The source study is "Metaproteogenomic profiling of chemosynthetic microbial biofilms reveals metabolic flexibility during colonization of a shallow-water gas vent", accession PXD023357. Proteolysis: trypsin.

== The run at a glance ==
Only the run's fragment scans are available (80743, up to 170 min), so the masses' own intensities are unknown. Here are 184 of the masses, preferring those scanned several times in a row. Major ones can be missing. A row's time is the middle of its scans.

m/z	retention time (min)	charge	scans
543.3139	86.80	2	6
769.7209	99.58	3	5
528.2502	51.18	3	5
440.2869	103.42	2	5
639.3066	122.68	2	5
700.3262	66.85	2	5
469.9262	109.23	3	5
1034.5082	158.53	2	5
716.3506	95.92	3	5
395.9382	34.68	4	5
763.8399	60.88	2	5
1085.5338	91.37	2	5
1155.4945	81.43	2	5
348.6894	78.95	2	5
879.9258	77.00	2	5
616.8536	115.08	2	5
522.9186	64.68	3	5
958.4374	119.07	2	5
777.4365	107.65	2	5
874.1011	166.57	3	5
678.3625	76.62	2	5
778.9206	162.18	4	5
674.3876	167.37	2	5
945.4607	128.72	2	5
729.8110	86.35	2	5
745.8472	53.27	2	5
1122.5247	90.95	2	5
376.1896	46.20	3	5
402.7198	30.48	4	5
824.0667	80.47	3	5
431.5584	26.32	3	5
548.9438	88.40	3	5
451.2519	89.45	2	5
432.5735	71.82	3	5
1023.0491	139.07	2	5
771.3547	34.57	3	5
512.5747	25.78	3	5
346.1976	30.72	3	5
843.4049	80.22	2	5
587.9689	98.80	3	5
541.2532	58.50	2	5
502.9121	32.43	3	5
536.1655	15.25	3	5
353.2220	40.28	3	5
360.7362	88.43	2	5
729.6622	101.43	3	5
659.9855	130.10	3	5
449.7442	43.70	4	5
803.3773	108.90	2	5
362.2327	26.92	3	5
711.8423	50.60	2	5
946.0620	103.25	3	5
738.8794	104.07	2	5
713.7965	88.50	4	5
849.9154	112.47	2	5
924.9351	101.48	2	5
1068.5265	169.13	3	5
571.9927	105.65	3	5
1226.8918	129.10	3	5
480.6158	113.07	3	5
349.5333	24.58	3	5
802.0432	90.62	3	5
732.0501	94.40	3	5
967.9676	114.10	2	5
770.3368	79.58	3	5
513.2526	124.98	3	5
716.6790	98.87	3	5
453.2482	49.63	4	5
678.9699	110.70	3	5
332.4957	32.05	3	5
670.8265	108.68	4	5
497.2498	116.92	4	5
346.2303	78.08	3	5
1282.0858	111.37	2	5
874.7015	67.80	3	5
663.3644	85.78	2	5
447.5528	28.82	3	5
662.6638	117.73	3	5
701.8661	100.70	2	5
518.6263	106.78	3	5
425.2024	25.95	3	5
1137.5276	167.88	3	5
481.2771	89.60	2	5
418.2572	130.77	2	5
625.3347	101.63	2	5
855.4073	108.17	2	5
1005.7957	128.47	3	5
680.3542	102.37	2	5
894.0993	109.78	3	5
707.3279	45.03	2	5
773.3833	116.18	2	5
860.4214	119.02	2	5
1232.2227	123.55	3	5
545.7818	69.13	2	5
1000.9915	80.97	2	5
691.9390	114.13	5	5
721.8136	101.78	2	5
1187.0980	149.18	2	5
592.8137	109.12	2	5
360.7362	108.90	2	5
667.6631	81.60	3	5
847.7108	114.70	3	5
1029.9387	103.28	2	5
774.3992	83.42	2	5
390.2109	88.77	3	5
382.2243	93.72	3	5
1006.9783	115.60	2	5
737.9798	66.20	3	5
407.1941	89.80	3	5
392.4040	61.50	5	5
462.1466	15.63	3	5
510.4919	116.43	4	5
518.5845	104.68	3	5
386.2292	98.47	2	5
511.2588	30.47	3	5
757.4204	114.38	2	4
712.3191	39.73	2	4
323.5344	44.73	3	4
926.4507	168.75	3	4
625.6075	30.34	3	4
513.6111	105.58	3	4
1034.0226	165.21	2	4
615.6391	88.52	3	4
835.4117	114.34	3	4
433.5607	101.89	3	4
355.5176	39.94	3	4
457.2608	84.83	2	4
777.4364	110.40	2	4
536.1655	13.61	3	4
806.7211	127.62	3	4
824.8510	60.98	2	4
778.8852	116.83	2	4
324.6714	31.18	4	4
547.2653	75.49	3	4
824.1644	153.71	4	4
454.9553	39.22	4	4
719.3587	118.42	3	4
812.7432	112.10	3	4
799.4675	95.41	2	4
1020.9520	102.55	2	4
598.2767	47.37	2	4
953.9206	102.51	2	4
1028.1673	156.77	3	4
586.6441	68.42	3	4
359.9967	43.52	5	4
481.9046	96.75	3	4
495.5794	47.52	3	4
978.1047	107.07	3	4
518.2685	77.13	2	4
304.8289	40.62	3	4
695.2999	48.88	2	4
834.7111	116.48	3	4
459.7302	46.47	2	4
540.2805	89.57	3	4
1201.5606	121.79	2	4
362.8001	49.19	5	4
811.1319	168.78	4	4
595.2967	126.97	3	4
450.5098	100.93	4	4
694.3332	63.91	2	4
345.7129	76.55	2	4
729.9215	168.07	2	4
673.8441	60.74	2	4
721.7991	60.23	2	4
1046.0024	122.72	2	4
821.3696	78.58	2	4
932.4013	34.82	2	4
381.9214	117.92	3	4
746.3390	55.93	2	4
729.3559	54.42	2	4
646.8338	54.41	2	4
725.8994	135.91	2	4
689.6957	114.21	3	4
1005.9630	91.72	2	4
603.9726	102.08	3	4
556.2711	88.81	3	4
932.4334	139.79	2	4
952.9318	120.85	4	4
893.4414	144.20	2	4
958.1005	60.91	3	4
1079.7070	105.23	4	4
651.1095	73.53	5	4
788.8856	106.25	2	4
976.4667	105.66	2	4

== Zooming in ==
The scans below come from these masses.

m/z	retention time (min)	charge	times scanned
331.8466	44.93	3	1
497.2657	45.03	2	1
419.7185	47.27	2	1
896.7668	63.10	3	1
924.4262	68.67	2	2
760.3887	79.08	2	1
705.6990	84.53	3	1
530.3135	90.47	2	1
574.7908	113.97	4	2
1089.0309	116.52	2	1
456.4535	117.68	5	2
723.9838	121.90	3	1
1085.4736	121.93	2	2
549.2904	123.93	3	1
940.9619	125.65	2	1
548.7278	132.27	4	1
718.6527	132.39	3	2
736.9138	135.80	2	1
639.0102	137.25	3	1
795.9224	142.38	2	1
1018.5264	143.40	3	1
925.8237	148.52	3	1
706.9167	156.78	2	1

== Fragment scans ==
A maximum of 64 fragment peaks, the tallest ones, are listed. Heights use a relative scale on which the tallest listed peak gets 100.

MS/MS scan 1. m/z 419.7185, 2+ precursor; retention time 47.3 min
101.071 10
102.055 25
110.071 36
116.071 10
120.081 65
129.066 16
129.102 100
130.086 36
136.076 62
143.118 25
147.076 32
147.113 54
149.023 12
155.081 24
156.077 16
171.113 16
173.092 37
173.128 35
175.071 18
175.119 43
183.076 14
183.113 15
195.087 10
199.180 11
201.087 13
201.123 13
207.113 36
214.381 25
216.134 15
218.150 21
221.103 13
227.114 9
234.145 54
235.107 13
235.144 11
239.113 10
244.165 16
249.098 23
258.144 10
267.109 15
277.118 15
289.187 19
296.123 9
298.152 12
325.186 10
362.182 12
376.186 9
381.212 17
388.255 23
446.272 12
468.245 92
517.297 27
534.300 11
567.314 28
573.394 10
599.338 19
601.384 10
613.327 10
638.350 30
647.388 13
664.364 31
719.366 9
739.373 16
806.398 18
Interpreted peaks: 147.11 y1; 218.15 y2; 289.19 y3; 388.26 y4; 517.30 y5; 664.36 y6; 175.07 b2; 129.10 y1-H2O; 130.09 y1-NH3; 201.12 y2-NH3; 147.08 a2; 376.19 int FEV; 102.06 immonium E; 120.08 immonium F
Proposed peptide: SSFEVAAK
Probability correct: 0.95
Alternatives: -

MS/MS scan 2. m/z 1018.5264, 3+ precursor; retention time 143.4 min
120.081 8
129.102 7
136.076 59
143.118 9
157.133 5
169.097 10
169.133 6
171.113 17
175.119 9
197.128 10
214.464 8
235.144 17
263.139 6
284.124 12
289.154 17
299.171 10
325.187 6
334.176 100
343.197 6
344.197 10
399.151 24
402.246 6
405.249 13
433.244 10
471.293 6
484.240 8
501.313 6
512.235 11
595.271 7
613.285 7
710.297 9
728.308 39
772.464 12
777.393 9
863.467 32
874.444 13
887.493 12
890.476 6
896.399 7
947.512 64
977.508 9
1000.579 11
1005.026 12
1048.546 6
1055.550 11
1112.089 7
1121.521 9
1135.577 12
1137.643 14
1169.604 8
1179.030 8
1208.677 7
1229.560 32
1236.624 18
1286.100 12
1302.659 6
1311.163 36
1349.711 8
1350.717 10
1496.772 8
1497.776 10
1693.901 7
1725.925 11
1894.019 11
Interpreted peaks: 175.12 y1; 402.25 y3; 501.31 y4; 772.46 y7; 887.49 y8; 1000.58 y9; 1137.64 y10; 1208.68 y11; 1725.93 y16; 863.47 y16²⁺; 1894.02 y18; 947.51 y18²⁺; 1005.03 y19²⁺; 1055.55 y20²⁺; 1112.09 y21²⁺; 1169.60 y22²⁺; 1311.16 y25²⁺; 171.11 b2; 334.18 b3; 433.24 b4; 890.48 y17-NH3²⁺; 1302.66 y25-NH3²⁺; 143.12 a2; 405.25 a4; 169.10 int PA; 169.13 int VP-CO; 197.13 int VP; 235.14 int VY-CO; 263.14 int VY; 284.12 int PAD; 399.15 int PADD; 512.24 int PADDL; 613.29 int PADDLT; 120.08 immonium F; 136.08 immonium Y
Proposed peptide: AVYVPADDLTDPAPATTFAHLDATVVLNR
Probability correct: 0.99
Alternatives: -

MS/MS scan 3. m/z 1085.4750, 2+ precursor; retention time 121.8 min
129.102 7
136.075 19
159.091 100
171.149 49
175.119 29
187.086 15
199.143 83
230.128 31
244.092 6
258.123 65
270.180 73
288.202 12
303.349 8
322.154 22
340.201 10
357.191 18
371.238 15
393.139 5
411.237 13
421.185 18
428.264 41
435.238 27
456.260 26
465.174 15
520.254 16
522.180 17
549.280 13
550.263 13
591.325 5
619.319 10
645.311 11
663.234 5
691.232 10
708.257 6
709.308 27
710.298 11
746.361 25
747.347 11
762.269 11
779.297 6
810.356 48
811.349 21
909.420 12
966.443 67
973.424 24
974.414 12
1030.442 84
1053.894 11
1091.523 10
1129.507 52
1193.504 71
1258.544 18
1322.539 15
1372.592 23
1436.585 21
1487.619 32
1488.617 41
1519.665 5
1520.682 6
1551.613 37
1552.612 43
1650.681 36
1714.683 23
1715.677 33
Interpreted peaks: 175.12 y1; 288.20 y2; 435.24 y3; 549.28 y4; 709.31 y5; 810.36 y6; 973.42 y7; 1030.44 y8; 1193.50 y9; 1322.54 y10; 1436.59 y11; 1551.61 y12; 1714.68 y13; 199.14 b2; 270.18 b3; 456.26 b4; 619.32 b5; 371.24 y3-CH4SO; 645.31 y5-CH4SO; 746.36 y6-CH4SO; 909.42 y7-CH4SO; 966.44 y8-CH4SO; 1129.51 y9-CH4SO; 1258.54 y10-CH4SO; 1372.59 y11-CH4SO; 1487.62 y12-CH4SO; 1650.68 y13-CH4SO; 171.15 a2; 428.26 a4; 591.33 a5; 230.13 int AW-CO; 244.09 int NE; 258.12 int AW; 357.19 int VAW; 393.14 int YDN; 421.19 int AWY; 465.17 int WYD; 520.25 int VAWY; 522.18 int YDNE; 136.08 immonium Y; 159.09 immonium W; 1488.62 y12-CH4SO iso1; 1552.61 y12 iso1; 1715.68 y13 iso1
Proposed peptide: VVAWYDNEYGYTC(cam)NM(ox)LR
Probability correct: 0.99
Alternatives: -

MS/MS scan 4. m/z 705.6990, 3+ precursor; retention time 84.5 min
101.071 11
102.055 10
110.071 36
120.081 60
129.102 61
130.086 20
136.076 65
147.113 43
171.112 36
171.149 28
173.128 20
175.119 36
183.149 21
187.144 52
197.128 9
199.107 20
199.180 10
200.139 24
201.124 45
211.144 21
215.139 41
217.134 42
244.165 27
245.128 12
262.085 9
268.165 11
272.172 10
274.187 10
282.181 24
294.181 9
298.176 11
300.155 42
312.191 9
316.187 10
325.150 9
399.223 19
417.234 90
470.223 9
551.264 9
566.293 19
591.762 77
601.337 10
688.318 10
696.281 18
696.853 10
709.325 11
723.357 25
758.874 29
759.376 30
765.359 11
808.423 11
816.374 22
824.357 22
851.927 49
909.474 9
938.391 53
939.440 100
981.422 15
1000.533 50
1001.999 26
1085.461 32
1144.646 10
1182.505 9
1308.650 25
Interpreted peaks: 175.12 y1; 274.19 y2; 566.29 y4; 808.42 y6; 909.47 y7; 1308.65 y11; 723.36 y12²⁺; 758.87 y13²⁺; 851.93 y15²⁺; 171.11 b2; 300.16 b3; 102.06 immonium E; 110.07 immonium H; 136.08 immonium Y; 759.38 y13²⁺ iso1
Proposed peptide: LGEISVAHN(deam)GNLTNKYEVR
Probability correct: 0.80
Alternatives: LGEISVAHNGN(deam)LTNKYEVR (0.10)

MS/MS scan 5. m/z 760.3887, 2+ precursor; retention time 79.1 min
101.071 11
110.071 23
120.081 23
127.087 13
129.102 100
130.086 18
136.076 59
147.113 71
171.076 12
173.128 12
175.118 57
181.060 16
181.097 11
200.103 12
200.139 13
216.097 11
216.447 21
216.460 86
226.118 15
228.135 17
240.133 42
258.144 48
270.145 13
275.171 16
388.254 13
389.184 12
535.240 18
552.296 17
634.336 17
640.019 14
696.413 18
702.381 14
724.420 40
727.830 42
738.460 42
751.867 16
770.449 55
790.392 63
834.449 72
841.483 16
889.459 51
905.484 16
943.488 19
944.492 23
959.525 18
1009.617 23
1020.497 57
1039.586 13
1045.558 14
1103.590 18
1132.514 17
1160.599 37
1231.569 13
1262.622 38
Interpreted peaks: 147.11 y1; 275.17 y2; 388.25 y3; 790.39 y7; 889.46 y8; 1020.50 y9; 1262.62 y11; 258.14 b2; 1132.51 b10; 129.10 y1-H2O; 130.09 y1-NH3; 240.13 b2-H2O; 751.87 precursor-NH3²⁺; 389.18 int MVSA; 101.07 immonium Q
Proposed peptide: KEELMVSAEDLQK
Probability correct: 0.99
Alternatives: -

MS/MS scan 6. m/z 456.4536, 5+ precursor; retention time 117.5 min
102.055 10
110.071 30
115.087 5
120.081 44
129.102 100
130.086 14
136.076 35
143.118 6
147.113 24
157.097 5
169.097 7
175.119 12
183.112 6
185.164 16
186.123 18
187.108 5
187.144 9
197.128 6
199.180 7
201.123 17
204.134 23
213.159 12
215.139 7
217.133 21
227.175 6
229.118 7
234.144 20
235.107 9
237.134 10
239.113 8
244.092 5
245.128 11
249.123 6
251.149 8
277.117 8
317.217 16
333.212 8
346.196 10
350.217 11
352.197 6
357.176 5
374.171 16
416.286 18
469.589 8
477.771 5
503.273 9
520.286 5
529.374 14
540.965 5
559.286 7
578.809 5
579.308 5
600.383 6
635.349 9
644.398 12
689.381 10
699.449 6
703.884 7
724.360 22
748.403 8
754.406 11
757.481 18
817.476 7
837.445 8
Interpreted peaks: 147.11 y1; 234.14 y2; 333.21 y3; 689.38 y6; 817.48 y7; 477.77 y8²⁺; 578.81 y10²⁺; 635.35 y11²⁺; 703.88 y12²⁺; 469.59 y12³⁺; 754.41 y13²⁺; 503.27 y13³⁺; 540.97 y14³⁺; 186.12 b2; 559.29 b5; 129.10 y1-H2O; 130.09 y1-NH3; 215.14 y4-NH3²⁺; 169.10 b2-NH3; 352.20 int LTH; 357.18 int DQI; 374.17 int PFE; 102.06 immonium E; 110.07 immonium H; 120.08 immonium F; 579.31 y10²⁺ iso1
Proposed peptide: GKPFEVLTHLAMHKDQIVSK
Probability correct: 0.99
Alternatives: -

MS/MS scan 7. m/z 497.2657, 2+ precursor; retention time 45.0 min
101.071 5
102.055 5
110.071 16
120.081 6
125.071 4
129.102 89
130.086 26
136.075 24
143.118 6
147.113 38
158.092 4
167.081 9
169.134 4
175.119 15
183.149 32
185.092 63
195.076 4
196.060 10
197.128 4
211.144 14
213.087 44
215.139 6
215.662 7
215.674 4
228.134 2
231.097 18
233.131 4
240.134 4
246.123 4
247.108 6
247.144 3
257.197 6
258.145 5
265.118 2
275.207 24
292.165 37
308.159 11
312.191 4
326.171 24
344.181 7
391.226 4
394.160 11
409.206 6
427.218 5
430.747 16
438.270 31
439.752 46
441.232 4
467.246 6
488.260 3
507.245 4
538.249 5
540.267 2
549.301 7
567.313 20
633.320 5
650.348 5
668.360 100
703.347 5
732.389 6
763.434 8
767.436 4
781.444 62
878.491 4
Interpreted peaks: 147.11 y1; 275.21 y2; 438.27 y3; 567.31 y4; 668.36 y5; 781.44 y6; 391.23 y6²⁺; 878.49 y7; 439.75 y7²⁺; 213.09 b2; 326.17 b3; 427.22 b4; 129.10 y1-H2O; 130.09 y1-NH3; 257.20 y2-H2O; 549.30 y4-H2O; 650.35 y5-H2O; 763.43 y6-H2O; 430.75 y7-H2O²⁺; 195.08 b2-H2O; 308.16 b3-H2O; 409.21 b4-H2O; 538.25 b5-H2O; 185.09 a2; 488.26 precursor-H2O²⁺; 183.15 int PL-CO; 197.13 int LT-H2O; 211.14 int PL; 215.14 int LT; 231.10 int TE; 292.17 int YK; 312.19 int PLT; 344.18 int LTE; 394.16 int TEY; 441.23 int PLTE; 507.25 int LTEY; 732.39 int PLTEYK; 102.06 immonium E; 136.08 immonium Y
Proposed peptide: DPLTEYKK
Probability correct: 0.99
Alternatives: -

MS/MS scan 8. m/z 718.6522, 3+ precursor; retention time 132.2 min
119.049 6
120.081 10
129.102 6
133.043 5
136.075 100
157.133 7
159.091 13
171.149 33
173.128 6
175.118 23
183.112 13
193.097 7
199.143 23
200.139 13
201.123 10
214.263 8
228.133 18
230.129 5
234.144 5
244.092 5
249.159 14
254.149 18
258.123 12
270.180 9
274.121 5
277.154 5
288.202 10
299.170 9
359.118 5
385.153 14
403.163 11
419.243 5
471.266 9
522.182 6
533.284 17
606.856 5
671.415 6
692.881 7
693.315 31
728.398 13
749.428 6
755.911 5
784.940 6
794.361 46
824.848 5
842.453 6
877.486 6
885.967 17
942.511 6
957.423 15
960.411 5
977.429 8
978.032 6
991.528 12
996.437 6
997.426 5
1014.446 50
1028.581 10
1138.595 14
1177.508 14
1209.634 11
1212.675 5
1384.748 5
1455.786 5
Relative to scan 3, the neutral mass is about 16.00 Da lighter. Recurring here: scan 3's b2, b3, y1 and y2. Moved by the same mass: that scan's y3 to 419.24, y4 to 533.28, y5 to 693.32, y6 to 794.36, y7 to 957.42.
Interpreted peaks: 175.12 y1; 288.20 y2; 419.24 y3; 533.28 y4; 693.32 y5; 794.36 y6; 957.42 y7; 1014.45 y8; 1177.51 y9; 199.14 b2; 270.18 b3; 977.43 b8; 996.44 y8-H2O; 997.43 y8-NH3; 960.41 b8-NH3; 171.15 a2; 230.13 int AW-CO; 244.09 int NE; 258.12 int AW; 359.12 int DNE; 522.18 int YDNE; 133.04 immonium C(cam); 136.08 immonium Y; 159.09 immonium W
Proposed peptide: VVAWYDNEYGYTC(cam)NMLR
Probability correct: 0.99
Alternatives: -

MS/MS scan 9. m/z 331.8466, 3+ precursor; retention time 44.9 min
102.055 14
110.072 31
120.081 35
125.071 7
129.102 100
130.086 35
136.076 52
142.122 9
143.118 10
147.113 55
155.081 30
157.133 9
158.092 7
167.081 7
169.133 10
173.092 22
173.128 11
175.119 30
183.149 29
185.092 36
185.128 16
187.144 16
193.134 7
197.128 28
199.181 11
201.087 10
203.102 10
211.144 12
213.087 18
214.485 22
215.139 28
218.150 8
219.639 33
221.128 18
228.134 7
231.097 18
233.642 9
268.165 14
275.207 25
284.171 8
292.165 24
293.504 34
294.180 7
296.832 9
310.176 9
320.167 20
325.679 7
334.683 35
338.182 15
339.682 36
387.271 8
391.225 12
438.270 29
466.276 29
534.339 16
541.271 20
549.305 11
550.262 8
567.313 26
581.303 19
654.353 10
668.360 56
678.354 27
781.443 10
Same neutral mass as scan 7, at another charge and at about the same time. Recurring here: that scan's b2, y1, y2, y3, y4, y5, y6 and y6²⁺.
Interpreted peaks: 147.11 y1; 275.21 y2; 438.27 y3; 219.64 y3²⁺; 567.31 y4; 668.36 y5; 334.68 y5²⁺; 781.44 y6; 391.23 y6²⁺; 293.50 y7³⁺; 213.09 b2; 129.10 y1-H2O; 130.09 y1-NH3; 549.31 y4-H2O; 325.68 y5-H2O²⁺; 185.09 a2; 102.06 immonium E; 136.08 immonium Y
Proposed peptide: DPLTEYKK
Probability correct: 0.99
Alternatives: -

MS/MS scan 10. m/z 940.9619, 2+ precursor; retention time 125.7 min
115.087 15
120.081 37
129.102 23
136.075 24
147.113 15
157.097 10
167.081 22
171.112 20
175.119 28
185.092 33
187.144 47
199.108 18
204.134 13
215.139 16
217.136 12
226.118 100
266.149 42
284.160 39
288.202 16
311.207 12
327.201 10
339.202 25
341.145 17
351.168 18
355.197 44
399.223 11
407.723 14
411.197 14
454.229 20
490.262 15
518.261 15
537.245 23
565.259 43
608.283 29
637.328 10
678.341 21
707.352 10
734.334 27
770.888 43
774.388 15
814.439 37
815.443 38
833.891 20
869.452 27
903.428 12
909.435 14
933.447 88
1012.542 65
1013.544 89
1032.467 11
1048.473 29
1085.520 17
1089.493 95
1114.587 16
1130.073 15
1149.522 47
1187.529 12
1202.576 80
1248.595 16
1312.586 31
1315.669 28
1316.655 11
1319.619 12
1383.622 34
Interpreted peaks: 147.11 y1; 204.13 y2; 351.17 y3; 537.25 y4; 608.28 y5; 707.35 y6; 933.45 y8; 1048.47 y9; 1149.52 y10; 1312.59 y11; 1383.62 y12; 833.89 y15²⁺; 215.14 b2; 399.22 b4; 129.10 y1-H2O; 869.45 y8-CH4SO; 1085.52 y10-CH4SO; 1319.62 y12-CH4SO; 187.14 a2; 266.15 int PSV-H2O; 284.16 int PSV; 355.20 int PSVA; 518.26 int PSVAY; 136.08 immonium Y
Proposed peptide: TIPSVAYTDPEVAWM(ox)GK
Probability correct: 0.99
Alternatives: -

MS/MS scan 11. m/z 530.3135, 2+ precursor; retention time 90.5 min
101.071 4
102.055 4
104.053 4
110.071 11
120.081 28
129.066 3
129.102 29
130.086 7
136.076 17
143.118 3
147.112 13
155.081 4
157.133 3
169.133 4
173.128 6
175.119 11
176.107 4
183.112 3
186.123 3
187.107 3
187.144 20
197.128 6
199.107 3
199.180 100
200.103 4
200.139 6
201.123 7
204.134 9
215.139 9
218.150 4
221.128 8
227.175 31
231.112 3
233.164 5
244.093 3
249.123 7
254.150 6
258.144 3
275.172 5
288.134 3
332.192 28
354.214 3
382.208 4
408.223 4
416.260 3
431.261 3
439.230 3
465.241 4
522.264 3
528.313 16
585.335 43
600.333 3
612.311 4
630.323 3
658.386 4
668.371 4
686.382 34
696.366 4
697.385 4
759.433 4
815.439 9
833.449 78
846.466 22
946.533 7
Interpreted peaks: 147.11 y1; 204.13 y2; 275.17 y3; 332.19 y4; 431.26 y5; 528.31 y6; 585.34 y7; 686.38 y8; 833.45 y9; 946.53 y10; 227.18 b2; 129.10 y1-H2O; 130.09 y1-NH3; 186.12 y2-H2O; 187.11 y2-NH3; 258.14 y3-NH3; 668.37 y8-H2O; 815.44 y9-H2O; 408.22 y9-H2O²⁺; 199.18 a2; 101.07 int GA-CO; 129.07 int GA; 155.08 int GP; 169.13 int PV-CO; 197.13 int PV; 221.13 int FT-CO; 231.11 int FT-H2O; 249.12 int FT; 254.15 int GPV; 382.21 int PVGAG; 120.08 immonium F
Proposed peptide: IIFTGPVGAGK
Probability correct: 0.99
Alternatives: -

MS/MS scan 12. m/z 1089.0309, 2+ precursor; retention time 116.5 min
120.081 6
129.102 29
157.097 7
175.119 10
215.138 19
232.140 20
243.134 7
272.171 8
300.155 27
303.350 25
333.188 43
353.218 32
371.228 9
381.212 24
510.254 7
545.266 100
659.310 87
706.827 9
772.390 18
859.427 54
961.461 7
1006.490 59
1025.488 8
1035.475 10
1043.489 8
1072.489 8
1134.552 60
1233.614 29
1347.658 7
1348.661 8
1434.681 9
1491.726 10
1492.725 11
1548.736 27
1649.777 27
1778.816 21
Interpreted peaks: 175.12 y1; 232.14 y2; 545.27 y5; 659.31 y6; 772.39 y7; 859.43 y8; 1006.49 y9; 1134.55 y10; 1233.61 y11; 1347.66 y12; 1434.68 y13; 1491.73 y14; 1548.74 y15; 1649.78 y16; 1778.82 y17; 243.13 b2; 300.16 b3; 1043.49 b11; 381.21 b4-H2O; 510.25 b5-H2O; 1025.49 b11-H2O; 215.14 a2; 129.10 int GV-CO; 157.10 int GV; 120.08 immonium F; 1348.66 y12 iso1; 1492.73 y14 iso1
Proposed peptide: EIGVETGGSNVQFSINPESGR
Probability correct: 0.99
Alternatives: -

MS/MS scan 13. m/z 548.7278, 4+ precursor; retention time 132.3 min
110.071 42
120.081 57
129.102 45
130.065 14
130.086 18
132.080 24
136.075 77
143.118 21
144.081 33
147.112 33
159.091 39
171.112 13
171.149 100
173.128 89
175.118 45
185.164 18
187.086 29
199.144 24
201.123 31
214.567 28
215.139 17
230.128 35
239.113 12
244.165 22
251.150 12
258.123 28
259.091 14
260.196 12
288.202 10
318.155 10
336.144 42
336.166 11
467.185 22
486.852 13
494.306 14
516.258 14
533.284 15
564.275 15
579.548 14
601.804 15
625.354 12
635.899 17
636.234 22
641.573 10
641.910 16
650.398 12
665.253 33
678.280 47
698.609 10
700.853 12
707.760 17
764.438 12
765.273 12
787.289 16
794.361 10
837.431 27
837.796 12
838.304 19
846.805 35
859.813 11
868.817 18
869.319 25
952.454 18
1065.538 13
Interpreted peaks: 175.12 y1; 288.20 y2; 533.28 y4; 794.36 y6; 787.29 y12²⁺; 868.82 y13²⁺; 199.14 b2; 516.26 y4-NH3; 859.81 y13-H2O²⁺; 171.15 a2; 136.08 immonium Y; 159.09 immonium W; 869.32 y13²⁺ iso1
Proposed peptide: VVAWYDNEYGYTC(cam)NMLR plus a calcium ion in place of two protons (+37.947 Da), site not determined
Probability correct: 0.40
Alternatives: other (0.60)

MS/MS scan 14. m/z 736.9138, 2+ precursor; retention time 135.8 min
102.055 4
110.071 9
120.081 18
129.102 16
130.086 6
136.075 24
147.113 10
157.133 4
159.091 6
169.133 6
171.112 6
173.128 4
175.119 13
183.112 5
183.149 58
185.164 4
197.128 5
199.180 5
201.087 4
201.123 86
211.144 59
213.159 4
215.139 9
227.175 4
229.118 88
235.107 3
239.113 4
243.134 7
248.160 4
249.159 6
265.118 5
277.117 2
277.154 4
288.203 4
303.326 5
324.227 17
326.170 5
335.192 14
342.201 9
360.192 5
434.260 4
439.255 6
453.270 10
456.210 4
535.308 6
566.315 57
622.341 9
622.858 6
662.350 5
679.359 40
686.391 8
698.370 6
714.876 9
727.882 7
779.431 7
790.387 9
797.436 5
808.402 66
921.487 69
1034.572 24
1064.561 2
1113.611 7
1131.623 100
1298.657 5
Interpreted peaks: 147.11 y1; 248.16 y2; 335.19 y3; 434.26 y4; 535.31 y5; 622.34 y6; 679.36 y7; 808.40 y8; 921.49 y9; 1034.57 y10; 1131.62 y11; 566.32 y11²⁺; 622.86 y12²⁺; 229.12 b2; 342.20 b3; 439.26 b4; 129.10 y1-H2O; 130.09 y1-NH3; 790.39 y8-H2O; 1113.61 y11-H2O; 201.12 a2; 183.15 int LP-CO; 199.18 int LL-CO; 211.14 int LP; 215.14 int IE-CO; 227.18 int LL; 243.13 int IE; 324.23 int LLP; 453.27 int PLIE; 102.06 immonium E
Proposed peptide: DLLPLIEGSTVSTK
Probability correct: 0.99
Alternatives: -

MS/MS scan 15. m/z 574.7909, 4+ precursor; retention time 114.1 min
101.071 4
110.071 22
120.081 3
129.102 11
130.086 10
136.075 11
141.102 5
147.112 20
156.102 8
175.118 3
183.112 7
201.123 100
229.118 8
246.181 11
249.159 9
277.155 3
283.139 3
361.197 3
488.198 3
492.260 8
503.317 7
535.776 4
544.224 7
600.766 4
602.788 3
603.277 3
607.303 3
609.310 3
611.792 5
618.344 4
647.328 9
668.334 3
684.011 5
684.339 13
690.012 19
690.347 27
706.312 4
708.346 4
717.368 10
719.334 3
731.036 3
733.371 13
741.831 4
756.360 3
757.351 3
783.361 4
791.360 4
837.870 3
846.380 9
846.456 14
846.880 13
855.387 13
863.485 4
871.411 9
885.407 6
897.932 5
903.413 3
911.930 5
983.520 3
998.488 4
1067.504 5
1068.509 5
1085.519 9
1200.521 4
Interpreted peaks: 147.11 y1; 246.18 y2; 503.32 y5; 618.34 y6; 733.37 y7; 846.46 y8; 983.52 y9; 492.26 y9²⁺; 535.78 y10²⁺; 609.31 y16³⁺; 647.33 y17³⁺; 690.01 y18³⁺; 229.12 b2; 129.10 y1-H2O; 130.09 y1-NH3; 201.12 a2; 101.07 immonium Q; 110.07 immonium H; 690.35 y18³⁺ iso1
Proposed peptide: DIQNIREDELSHLDDSGIVK
Probability correct: 0.99
Alternatives: -

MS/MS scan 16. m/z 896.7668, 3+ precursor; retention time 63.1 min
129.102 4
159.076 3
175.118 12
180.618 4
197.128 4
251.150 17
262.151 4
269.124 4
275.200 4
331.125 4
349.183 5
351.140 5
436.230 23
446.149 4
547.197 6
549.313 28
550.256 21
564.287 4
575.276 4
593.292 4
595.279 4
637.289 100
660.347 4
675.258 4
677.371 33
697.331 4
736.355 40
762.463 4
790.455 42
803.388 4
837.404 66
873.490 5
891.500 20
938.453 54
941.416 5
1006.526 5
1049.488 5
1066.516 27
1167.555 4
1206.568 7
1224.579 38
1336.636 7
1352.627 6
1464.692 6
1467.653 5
Interpreted peaks: no assignments
Proposed peptide: unassigned

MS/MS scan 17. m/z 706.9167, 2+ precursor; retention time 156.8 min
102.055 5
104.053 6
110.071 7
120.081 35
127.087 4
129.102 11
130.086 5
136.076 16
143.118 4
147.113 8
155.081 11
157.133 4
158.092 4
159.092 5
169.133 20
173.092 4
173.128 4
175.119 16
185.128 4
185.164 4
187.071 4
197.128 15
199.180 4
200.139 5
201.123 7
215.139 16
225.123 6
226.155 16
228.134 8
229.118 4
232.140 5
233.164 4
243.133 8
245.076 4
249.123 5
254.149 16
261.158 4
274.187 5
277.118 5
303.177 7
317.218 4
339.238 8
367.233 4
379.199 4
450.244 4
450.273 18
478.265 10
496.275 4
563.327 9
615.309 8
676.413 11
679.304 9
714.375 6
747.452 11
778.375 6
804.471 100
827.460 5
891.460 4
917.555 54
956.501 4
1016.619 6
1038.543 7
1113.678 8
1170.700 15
Interpreted peaks: 175.12 y1; 232.14 y2; 303.18 y3; 450.24 y4; 563.33 y5; 676.41 y6; 747.45 y7; 917.56 y9; 1016.62 y10; 1113.68 y11; 1170.70 y12; 243.13 b2; 496.28 b5; 158.09 y1-NH3; 225.12 b2-H2O; 379.20 b4-H2O; 478.27 b5-H2O; 102.06 a1; 215.14 a2; 254.15 int GPV; 367.23 int LGPV; 120.08 immonium F
Proposed peptide: ELGPVVAALLFAGR
Probability correct: 0.99
Alternatives: -

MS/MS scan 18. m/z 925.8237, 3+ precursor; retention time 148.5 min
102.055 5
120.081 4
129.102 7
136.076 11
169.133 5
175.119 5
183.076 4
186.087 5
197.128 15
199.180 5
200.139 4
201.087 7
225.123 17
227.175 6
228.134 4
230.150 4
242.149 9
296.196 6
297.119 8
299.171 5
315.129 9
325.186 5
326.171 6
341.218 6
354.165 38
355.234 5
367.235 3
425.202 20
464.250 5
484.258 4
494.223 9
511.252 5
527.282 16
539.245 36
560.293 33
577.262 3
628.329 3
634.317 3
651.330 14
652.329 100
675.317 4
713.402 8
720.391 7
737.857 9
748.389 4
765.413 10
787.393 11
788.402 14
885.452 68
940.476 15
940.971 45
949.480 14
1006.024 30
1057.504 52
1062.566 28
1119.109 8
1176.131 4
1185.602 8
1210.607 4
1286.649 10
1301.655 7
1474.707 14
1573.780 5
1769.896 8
Interpreted peaks: 175.12 y1; 560.29 y4; 675.32 y5; 788.40 y6; 1057.50 y9; 1185.60 y10; 1286.65 y11; 1474.71 y13; 737.86 y13²⁺; 1573.78 y14; 787.39 y14²⁺; 1769.90 y16; 885.45 y16²⁺; 201.09 b2; 183.08 b2-H2O; 102.06 a1; 296.20 int PVV; 299.17 int ANL; 341.22 int NLL; 484.26 int PVVGM; 120.08 immonium F
Proposed peptide: EAQANLLIH(ox)PVVGMTKPGDIDHFTR
Probability correct: 0.70
Alternatives: other (0.30)

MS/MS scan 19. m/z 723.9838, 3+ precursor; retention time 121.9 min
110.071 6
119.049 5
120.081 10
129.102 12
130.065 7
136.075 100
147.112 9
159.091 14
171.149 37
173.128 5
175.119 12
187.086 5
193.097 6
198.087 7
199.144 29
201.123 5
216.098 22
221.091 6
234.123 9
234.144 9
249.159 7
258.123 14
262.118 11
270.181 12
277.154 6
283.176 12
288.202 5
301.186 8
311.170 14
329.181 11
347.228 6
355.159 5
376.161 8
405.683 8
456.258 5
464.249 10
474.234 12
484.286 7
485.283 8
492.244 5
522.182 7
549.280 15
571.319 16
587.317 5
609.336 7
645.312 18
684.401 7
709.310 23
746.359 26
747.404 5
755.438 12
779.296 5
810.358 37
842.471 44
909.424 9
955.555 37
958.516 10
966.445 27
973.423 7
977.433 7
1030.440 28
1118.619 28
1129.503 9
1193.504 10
The same neutral mass as scan 3, at another charge and at about the same time. Shared peaks include scan 3's y1, y2, y4, y5, y6, y7, y8 and y9.
Interpreted peaks: 175.12 y1; 288.20 y2; 549.28 y4; 709.31 y5; 355.16 y5²⁺; 810.36 y6; 405.68 y6²⁺; 973.42 y7; 1030.44 y8; 1193.50 y9; 199.14 b2; 270.18 b3; 456.26 b4; 977.43 b8; 485.28 y4-CH4SO; 645.31 y5-CH4SO; 746.36 y6-CH4SO; 909.42 y7-CH4SO; 966.45 y8-CH4SO; 1129.50 y9-CH4SO; 171.15 a2; 522.18 int YDNE; 136.08 immonium Y; 159.09 immonium W
Proposed peptide: VVAWYDNEYGYTC(cam)NM(ox)LR
Probability correct: 0.99
Alternatives: -

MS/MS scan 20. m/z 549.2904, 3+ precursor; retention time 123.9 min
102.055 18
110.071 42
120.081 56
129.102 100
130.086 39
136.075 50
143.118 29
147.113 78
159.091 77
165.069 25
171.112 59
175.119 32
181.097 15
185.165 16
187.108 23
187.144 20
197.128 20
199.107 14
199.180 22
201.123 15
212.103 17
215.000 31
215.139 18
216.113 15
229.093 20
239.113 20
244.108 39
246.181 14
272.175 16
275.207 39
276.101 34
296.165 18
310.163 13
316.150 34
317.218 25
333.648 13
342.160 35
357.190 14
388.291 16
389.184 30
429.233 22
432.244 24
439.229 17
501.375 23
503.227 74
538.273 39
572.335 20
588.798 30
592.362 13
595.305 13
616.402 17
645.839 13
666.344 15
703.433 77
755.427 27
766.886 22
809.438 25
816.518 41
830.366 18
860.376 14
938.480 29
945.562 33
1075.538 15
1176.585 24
Interpreted peaks: 147.11 y1; 246.18 y2; 317.22 y3; 432.24 y4; 809.44 y7; 1075.54 y9; 538.27 y9²⁺; 1176.59 y10; 588.80 y10²⁺; 766.89 y13²⁺; 171.11 b2; 357.19 b3; 129.10 y1-H2O; 130.09 y1-NH3; 143.12 a2; 102.06 immonium E; 110.07 immonium H; 136.08 immonium Y; 159.09 immonium W
Proposed peptide: LGWITHETYLDAVK
Probability correct: 0.99
Alternatives: -
Probable second peptide in the scan: M(ox)QLNPTEISDLIKK/3 at m/z 549.30, with 275.21 y2; 276.10 b2; 388.29 y3; 389.18 b3; 501.38 y4; 503.23 b4; 616.40 y5; 703.43 y6; 816.52 y7; 830.37 b7; 945.56 y8

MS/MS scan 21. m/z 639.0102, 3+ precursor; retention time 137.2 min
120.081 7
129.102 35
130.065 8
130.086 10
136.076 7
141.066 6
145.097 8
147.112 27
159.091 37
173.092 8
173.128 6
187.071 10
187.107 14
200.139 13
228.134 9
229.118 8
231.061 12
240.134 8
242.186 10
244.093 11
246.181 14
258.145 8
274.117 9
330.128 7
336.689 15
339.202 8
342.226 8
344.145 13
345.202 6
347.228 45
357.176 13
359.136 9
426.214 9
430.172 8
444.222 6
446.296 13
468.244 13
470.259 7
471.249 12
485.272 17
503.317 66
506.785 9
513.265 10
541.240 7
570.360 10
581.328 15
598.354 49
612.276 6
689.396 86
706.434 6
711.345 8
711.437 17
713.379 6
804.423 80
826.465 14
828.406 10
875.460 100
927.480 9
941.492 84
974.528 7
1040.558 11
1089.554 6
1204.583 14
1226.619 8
Interpreted peaks: 147.11 y1; 246.18 y2; 347.23 y3; 446.30 y4; 503.32 y5; 689.40 y6; 345.20 y6²⁺; 804.42 y7; 875.46 y8; 974.53 y9; 1089.55 y10; 1204.58 y11; 242.19 b2; 485.27 b4; 598.35 b5; 711.44 b6; 826.47 b7; 941.49 b8; 471.25 b8²⁺; 1040.56 b9; 1226.62 b11; 129.10 y1-H2O; 130.09 y1-NH3; 336.69 y6-NH3²⁺; 468.24 b4-NH3; 581.33 b5-NH3; 570.36 a5; 187.07 int AD; 200.14 int NI-CO; 228.13 int NI; 229.12 int ID; 231.06 int DD; 240.13 int KE-H2O; 244.09 int EN; 258.15 int KE; 330.13 int DDV; 344.15 int IDD; 357.18 int ENI; 359.14 int DWG; 430.17 int ADWG; 444.22 int WGVT; 470.26 int ENII; 159.09 immonium W
Proposed peptide: LKENIIDDVADWGVTVK
Probability correct: 0.99
Alternatives: -

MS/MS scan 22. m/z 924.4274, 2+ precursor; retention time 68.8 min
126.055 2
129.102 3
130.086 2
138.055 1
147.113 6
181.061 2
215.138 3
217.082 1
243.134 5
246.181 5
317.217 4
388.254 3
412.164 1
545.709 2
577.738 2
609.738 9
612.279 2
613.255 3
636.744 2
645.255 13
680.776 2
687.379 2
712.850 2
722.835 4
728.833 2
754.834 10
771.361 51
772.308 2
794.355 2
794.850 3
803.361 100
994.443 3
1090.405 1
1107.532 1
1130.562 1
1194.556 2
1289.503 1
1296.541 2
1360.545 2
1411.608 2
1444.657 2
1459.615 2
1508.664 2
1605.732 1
Interpreted peaks: 147.11 y1; 246.18 y2; 317.22 y3; 388.25 y4; 687.38 y7; 994.44 y9; 1107.53 y10; 1194.56 y11; 1411.61 y13; 1508.66 y14; 754.83 y14²⁺; 803.36 y15²⁺; 243.13 b2; 129.10 y1-H2O; 130.09 y1-NH3; 1130.56 y11-CH4SO; 1444.66 y14-CH4SO; 722.84 y14-CH4SO²⁺; 771.36 y15-CH4SO²⁺; 794.36 y15-H2O²⁺; 794.85 y15-NH3²⁺; 215.14 a2; 412.16 int PPGC(cam); 612.28 int PPGC(cam)SL
Proposed peptide: IEPPGC(cam)SLC(cam)M(ox)GNQAAVK
Probability correct: 0.99
Alternatives: -

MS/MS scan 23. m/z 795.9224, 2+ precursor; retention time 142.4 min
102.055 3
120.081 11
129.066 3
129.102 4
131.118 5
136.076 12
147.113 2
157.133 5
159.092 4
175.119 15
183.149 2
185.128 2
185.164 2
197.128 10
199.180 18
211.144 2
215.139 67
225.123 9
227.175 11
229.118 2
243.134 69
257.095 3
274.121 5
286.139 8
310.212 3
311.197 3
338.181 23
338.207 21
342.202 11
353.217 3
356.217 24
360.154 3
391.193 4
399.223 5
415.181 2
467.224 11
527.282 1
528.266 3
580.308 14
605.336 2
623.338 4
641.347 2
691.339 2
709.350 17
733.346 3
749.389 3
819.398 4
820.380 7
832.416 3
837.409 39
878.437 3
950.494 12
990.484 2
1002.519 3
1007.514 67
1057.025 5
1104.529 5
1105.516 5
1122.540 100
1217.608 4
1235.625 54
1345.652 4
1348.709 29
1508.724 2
Interpreted peaks: 175.12 y1; 338.18 y2; 467.22 y3; 580.31 y4; 709.35 y5; 837.41 y6; 950.49 y7; 1007.51 y8; 1122.54 y9; 1235.63 y10; 1348.71 y11; 243.13 b2; 356.22 b3; 641.35 b6; 691.34 y5-H2O; 819.40 y6-H2O; 820.38 y6-NH3; 990.48 y8-NH3; 1104.53 y9-H2O; 1105.52 y9-NH3; 1217.61 y10-H2O; 225.12 b2-H2O; 338.21 b3-H2O; 623.34 b6-H2O; 102.06 a1; 215.14 a2; 199.18 int IL-CO; 227.18 int IL; 229.12 int LD; 286.14 int LDG; 342.20 int LLD; 399.22 int LLDG; 136.08 immonium Y
Proposed peptide: EILLDGLQELEYR
Probability correct: 0.99
Alternatives: -

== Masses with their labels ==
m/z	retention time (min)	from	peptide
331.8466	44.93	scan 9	DPLTEYKK
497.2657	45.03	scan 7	DPLTEYKK
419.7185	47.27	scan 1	SSFEVAAK
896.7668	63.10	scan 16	no label
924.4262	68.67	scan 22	IEPPGC(cam)SLC(cam)M(ox)GNQAAVK
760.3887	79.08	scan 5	KEELMVSAEDLQK
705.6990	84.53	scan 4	LGEISVAHN(deam)GNLTNKYEVR (site uncertain)
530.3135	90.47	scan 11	IIFTGPVGAGK
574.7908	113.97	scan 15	DIQNIREDELSHLDDSGIVK
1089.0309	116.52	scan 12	EIGVETGGSNVQFSINPESGR
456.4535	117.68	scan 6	GKPFEVLTHLAMHKDQIVSK
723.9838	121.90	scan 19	VVAWYDNEYGYTC(cam)NM(ox)LR
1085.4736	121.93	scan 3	VVAWYDNEYGYTC(cam)NM(ox)LR
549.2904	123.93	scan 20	LGWITHETYLDAVK
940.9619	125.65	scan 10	TIPSVAYTDPEVAWM(ox)GK
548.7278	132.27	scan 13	VVAWYDNEYGYTC(cam)NMLR + a calcium ion in place of two protons (+37.947 Da) (site open) (only a guess)
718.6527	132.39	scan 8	VVAWYDNEYGYTC(cam)NMLR
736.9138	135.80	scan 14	DLLPLIEGSTVSTK
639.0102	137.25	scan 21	LKENIIDDVADWGVTVK
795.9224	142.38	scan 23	EILLDGLQELEYR
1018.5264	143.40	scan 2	AVYVPADDLTDPAPATTFAHLDATVVLNR
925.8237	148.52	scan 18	EAQANLLIH(ox)PVVGMTKPGDIDHFTR (uncertain)
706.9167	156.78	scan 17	ELGPVVAALLFAGR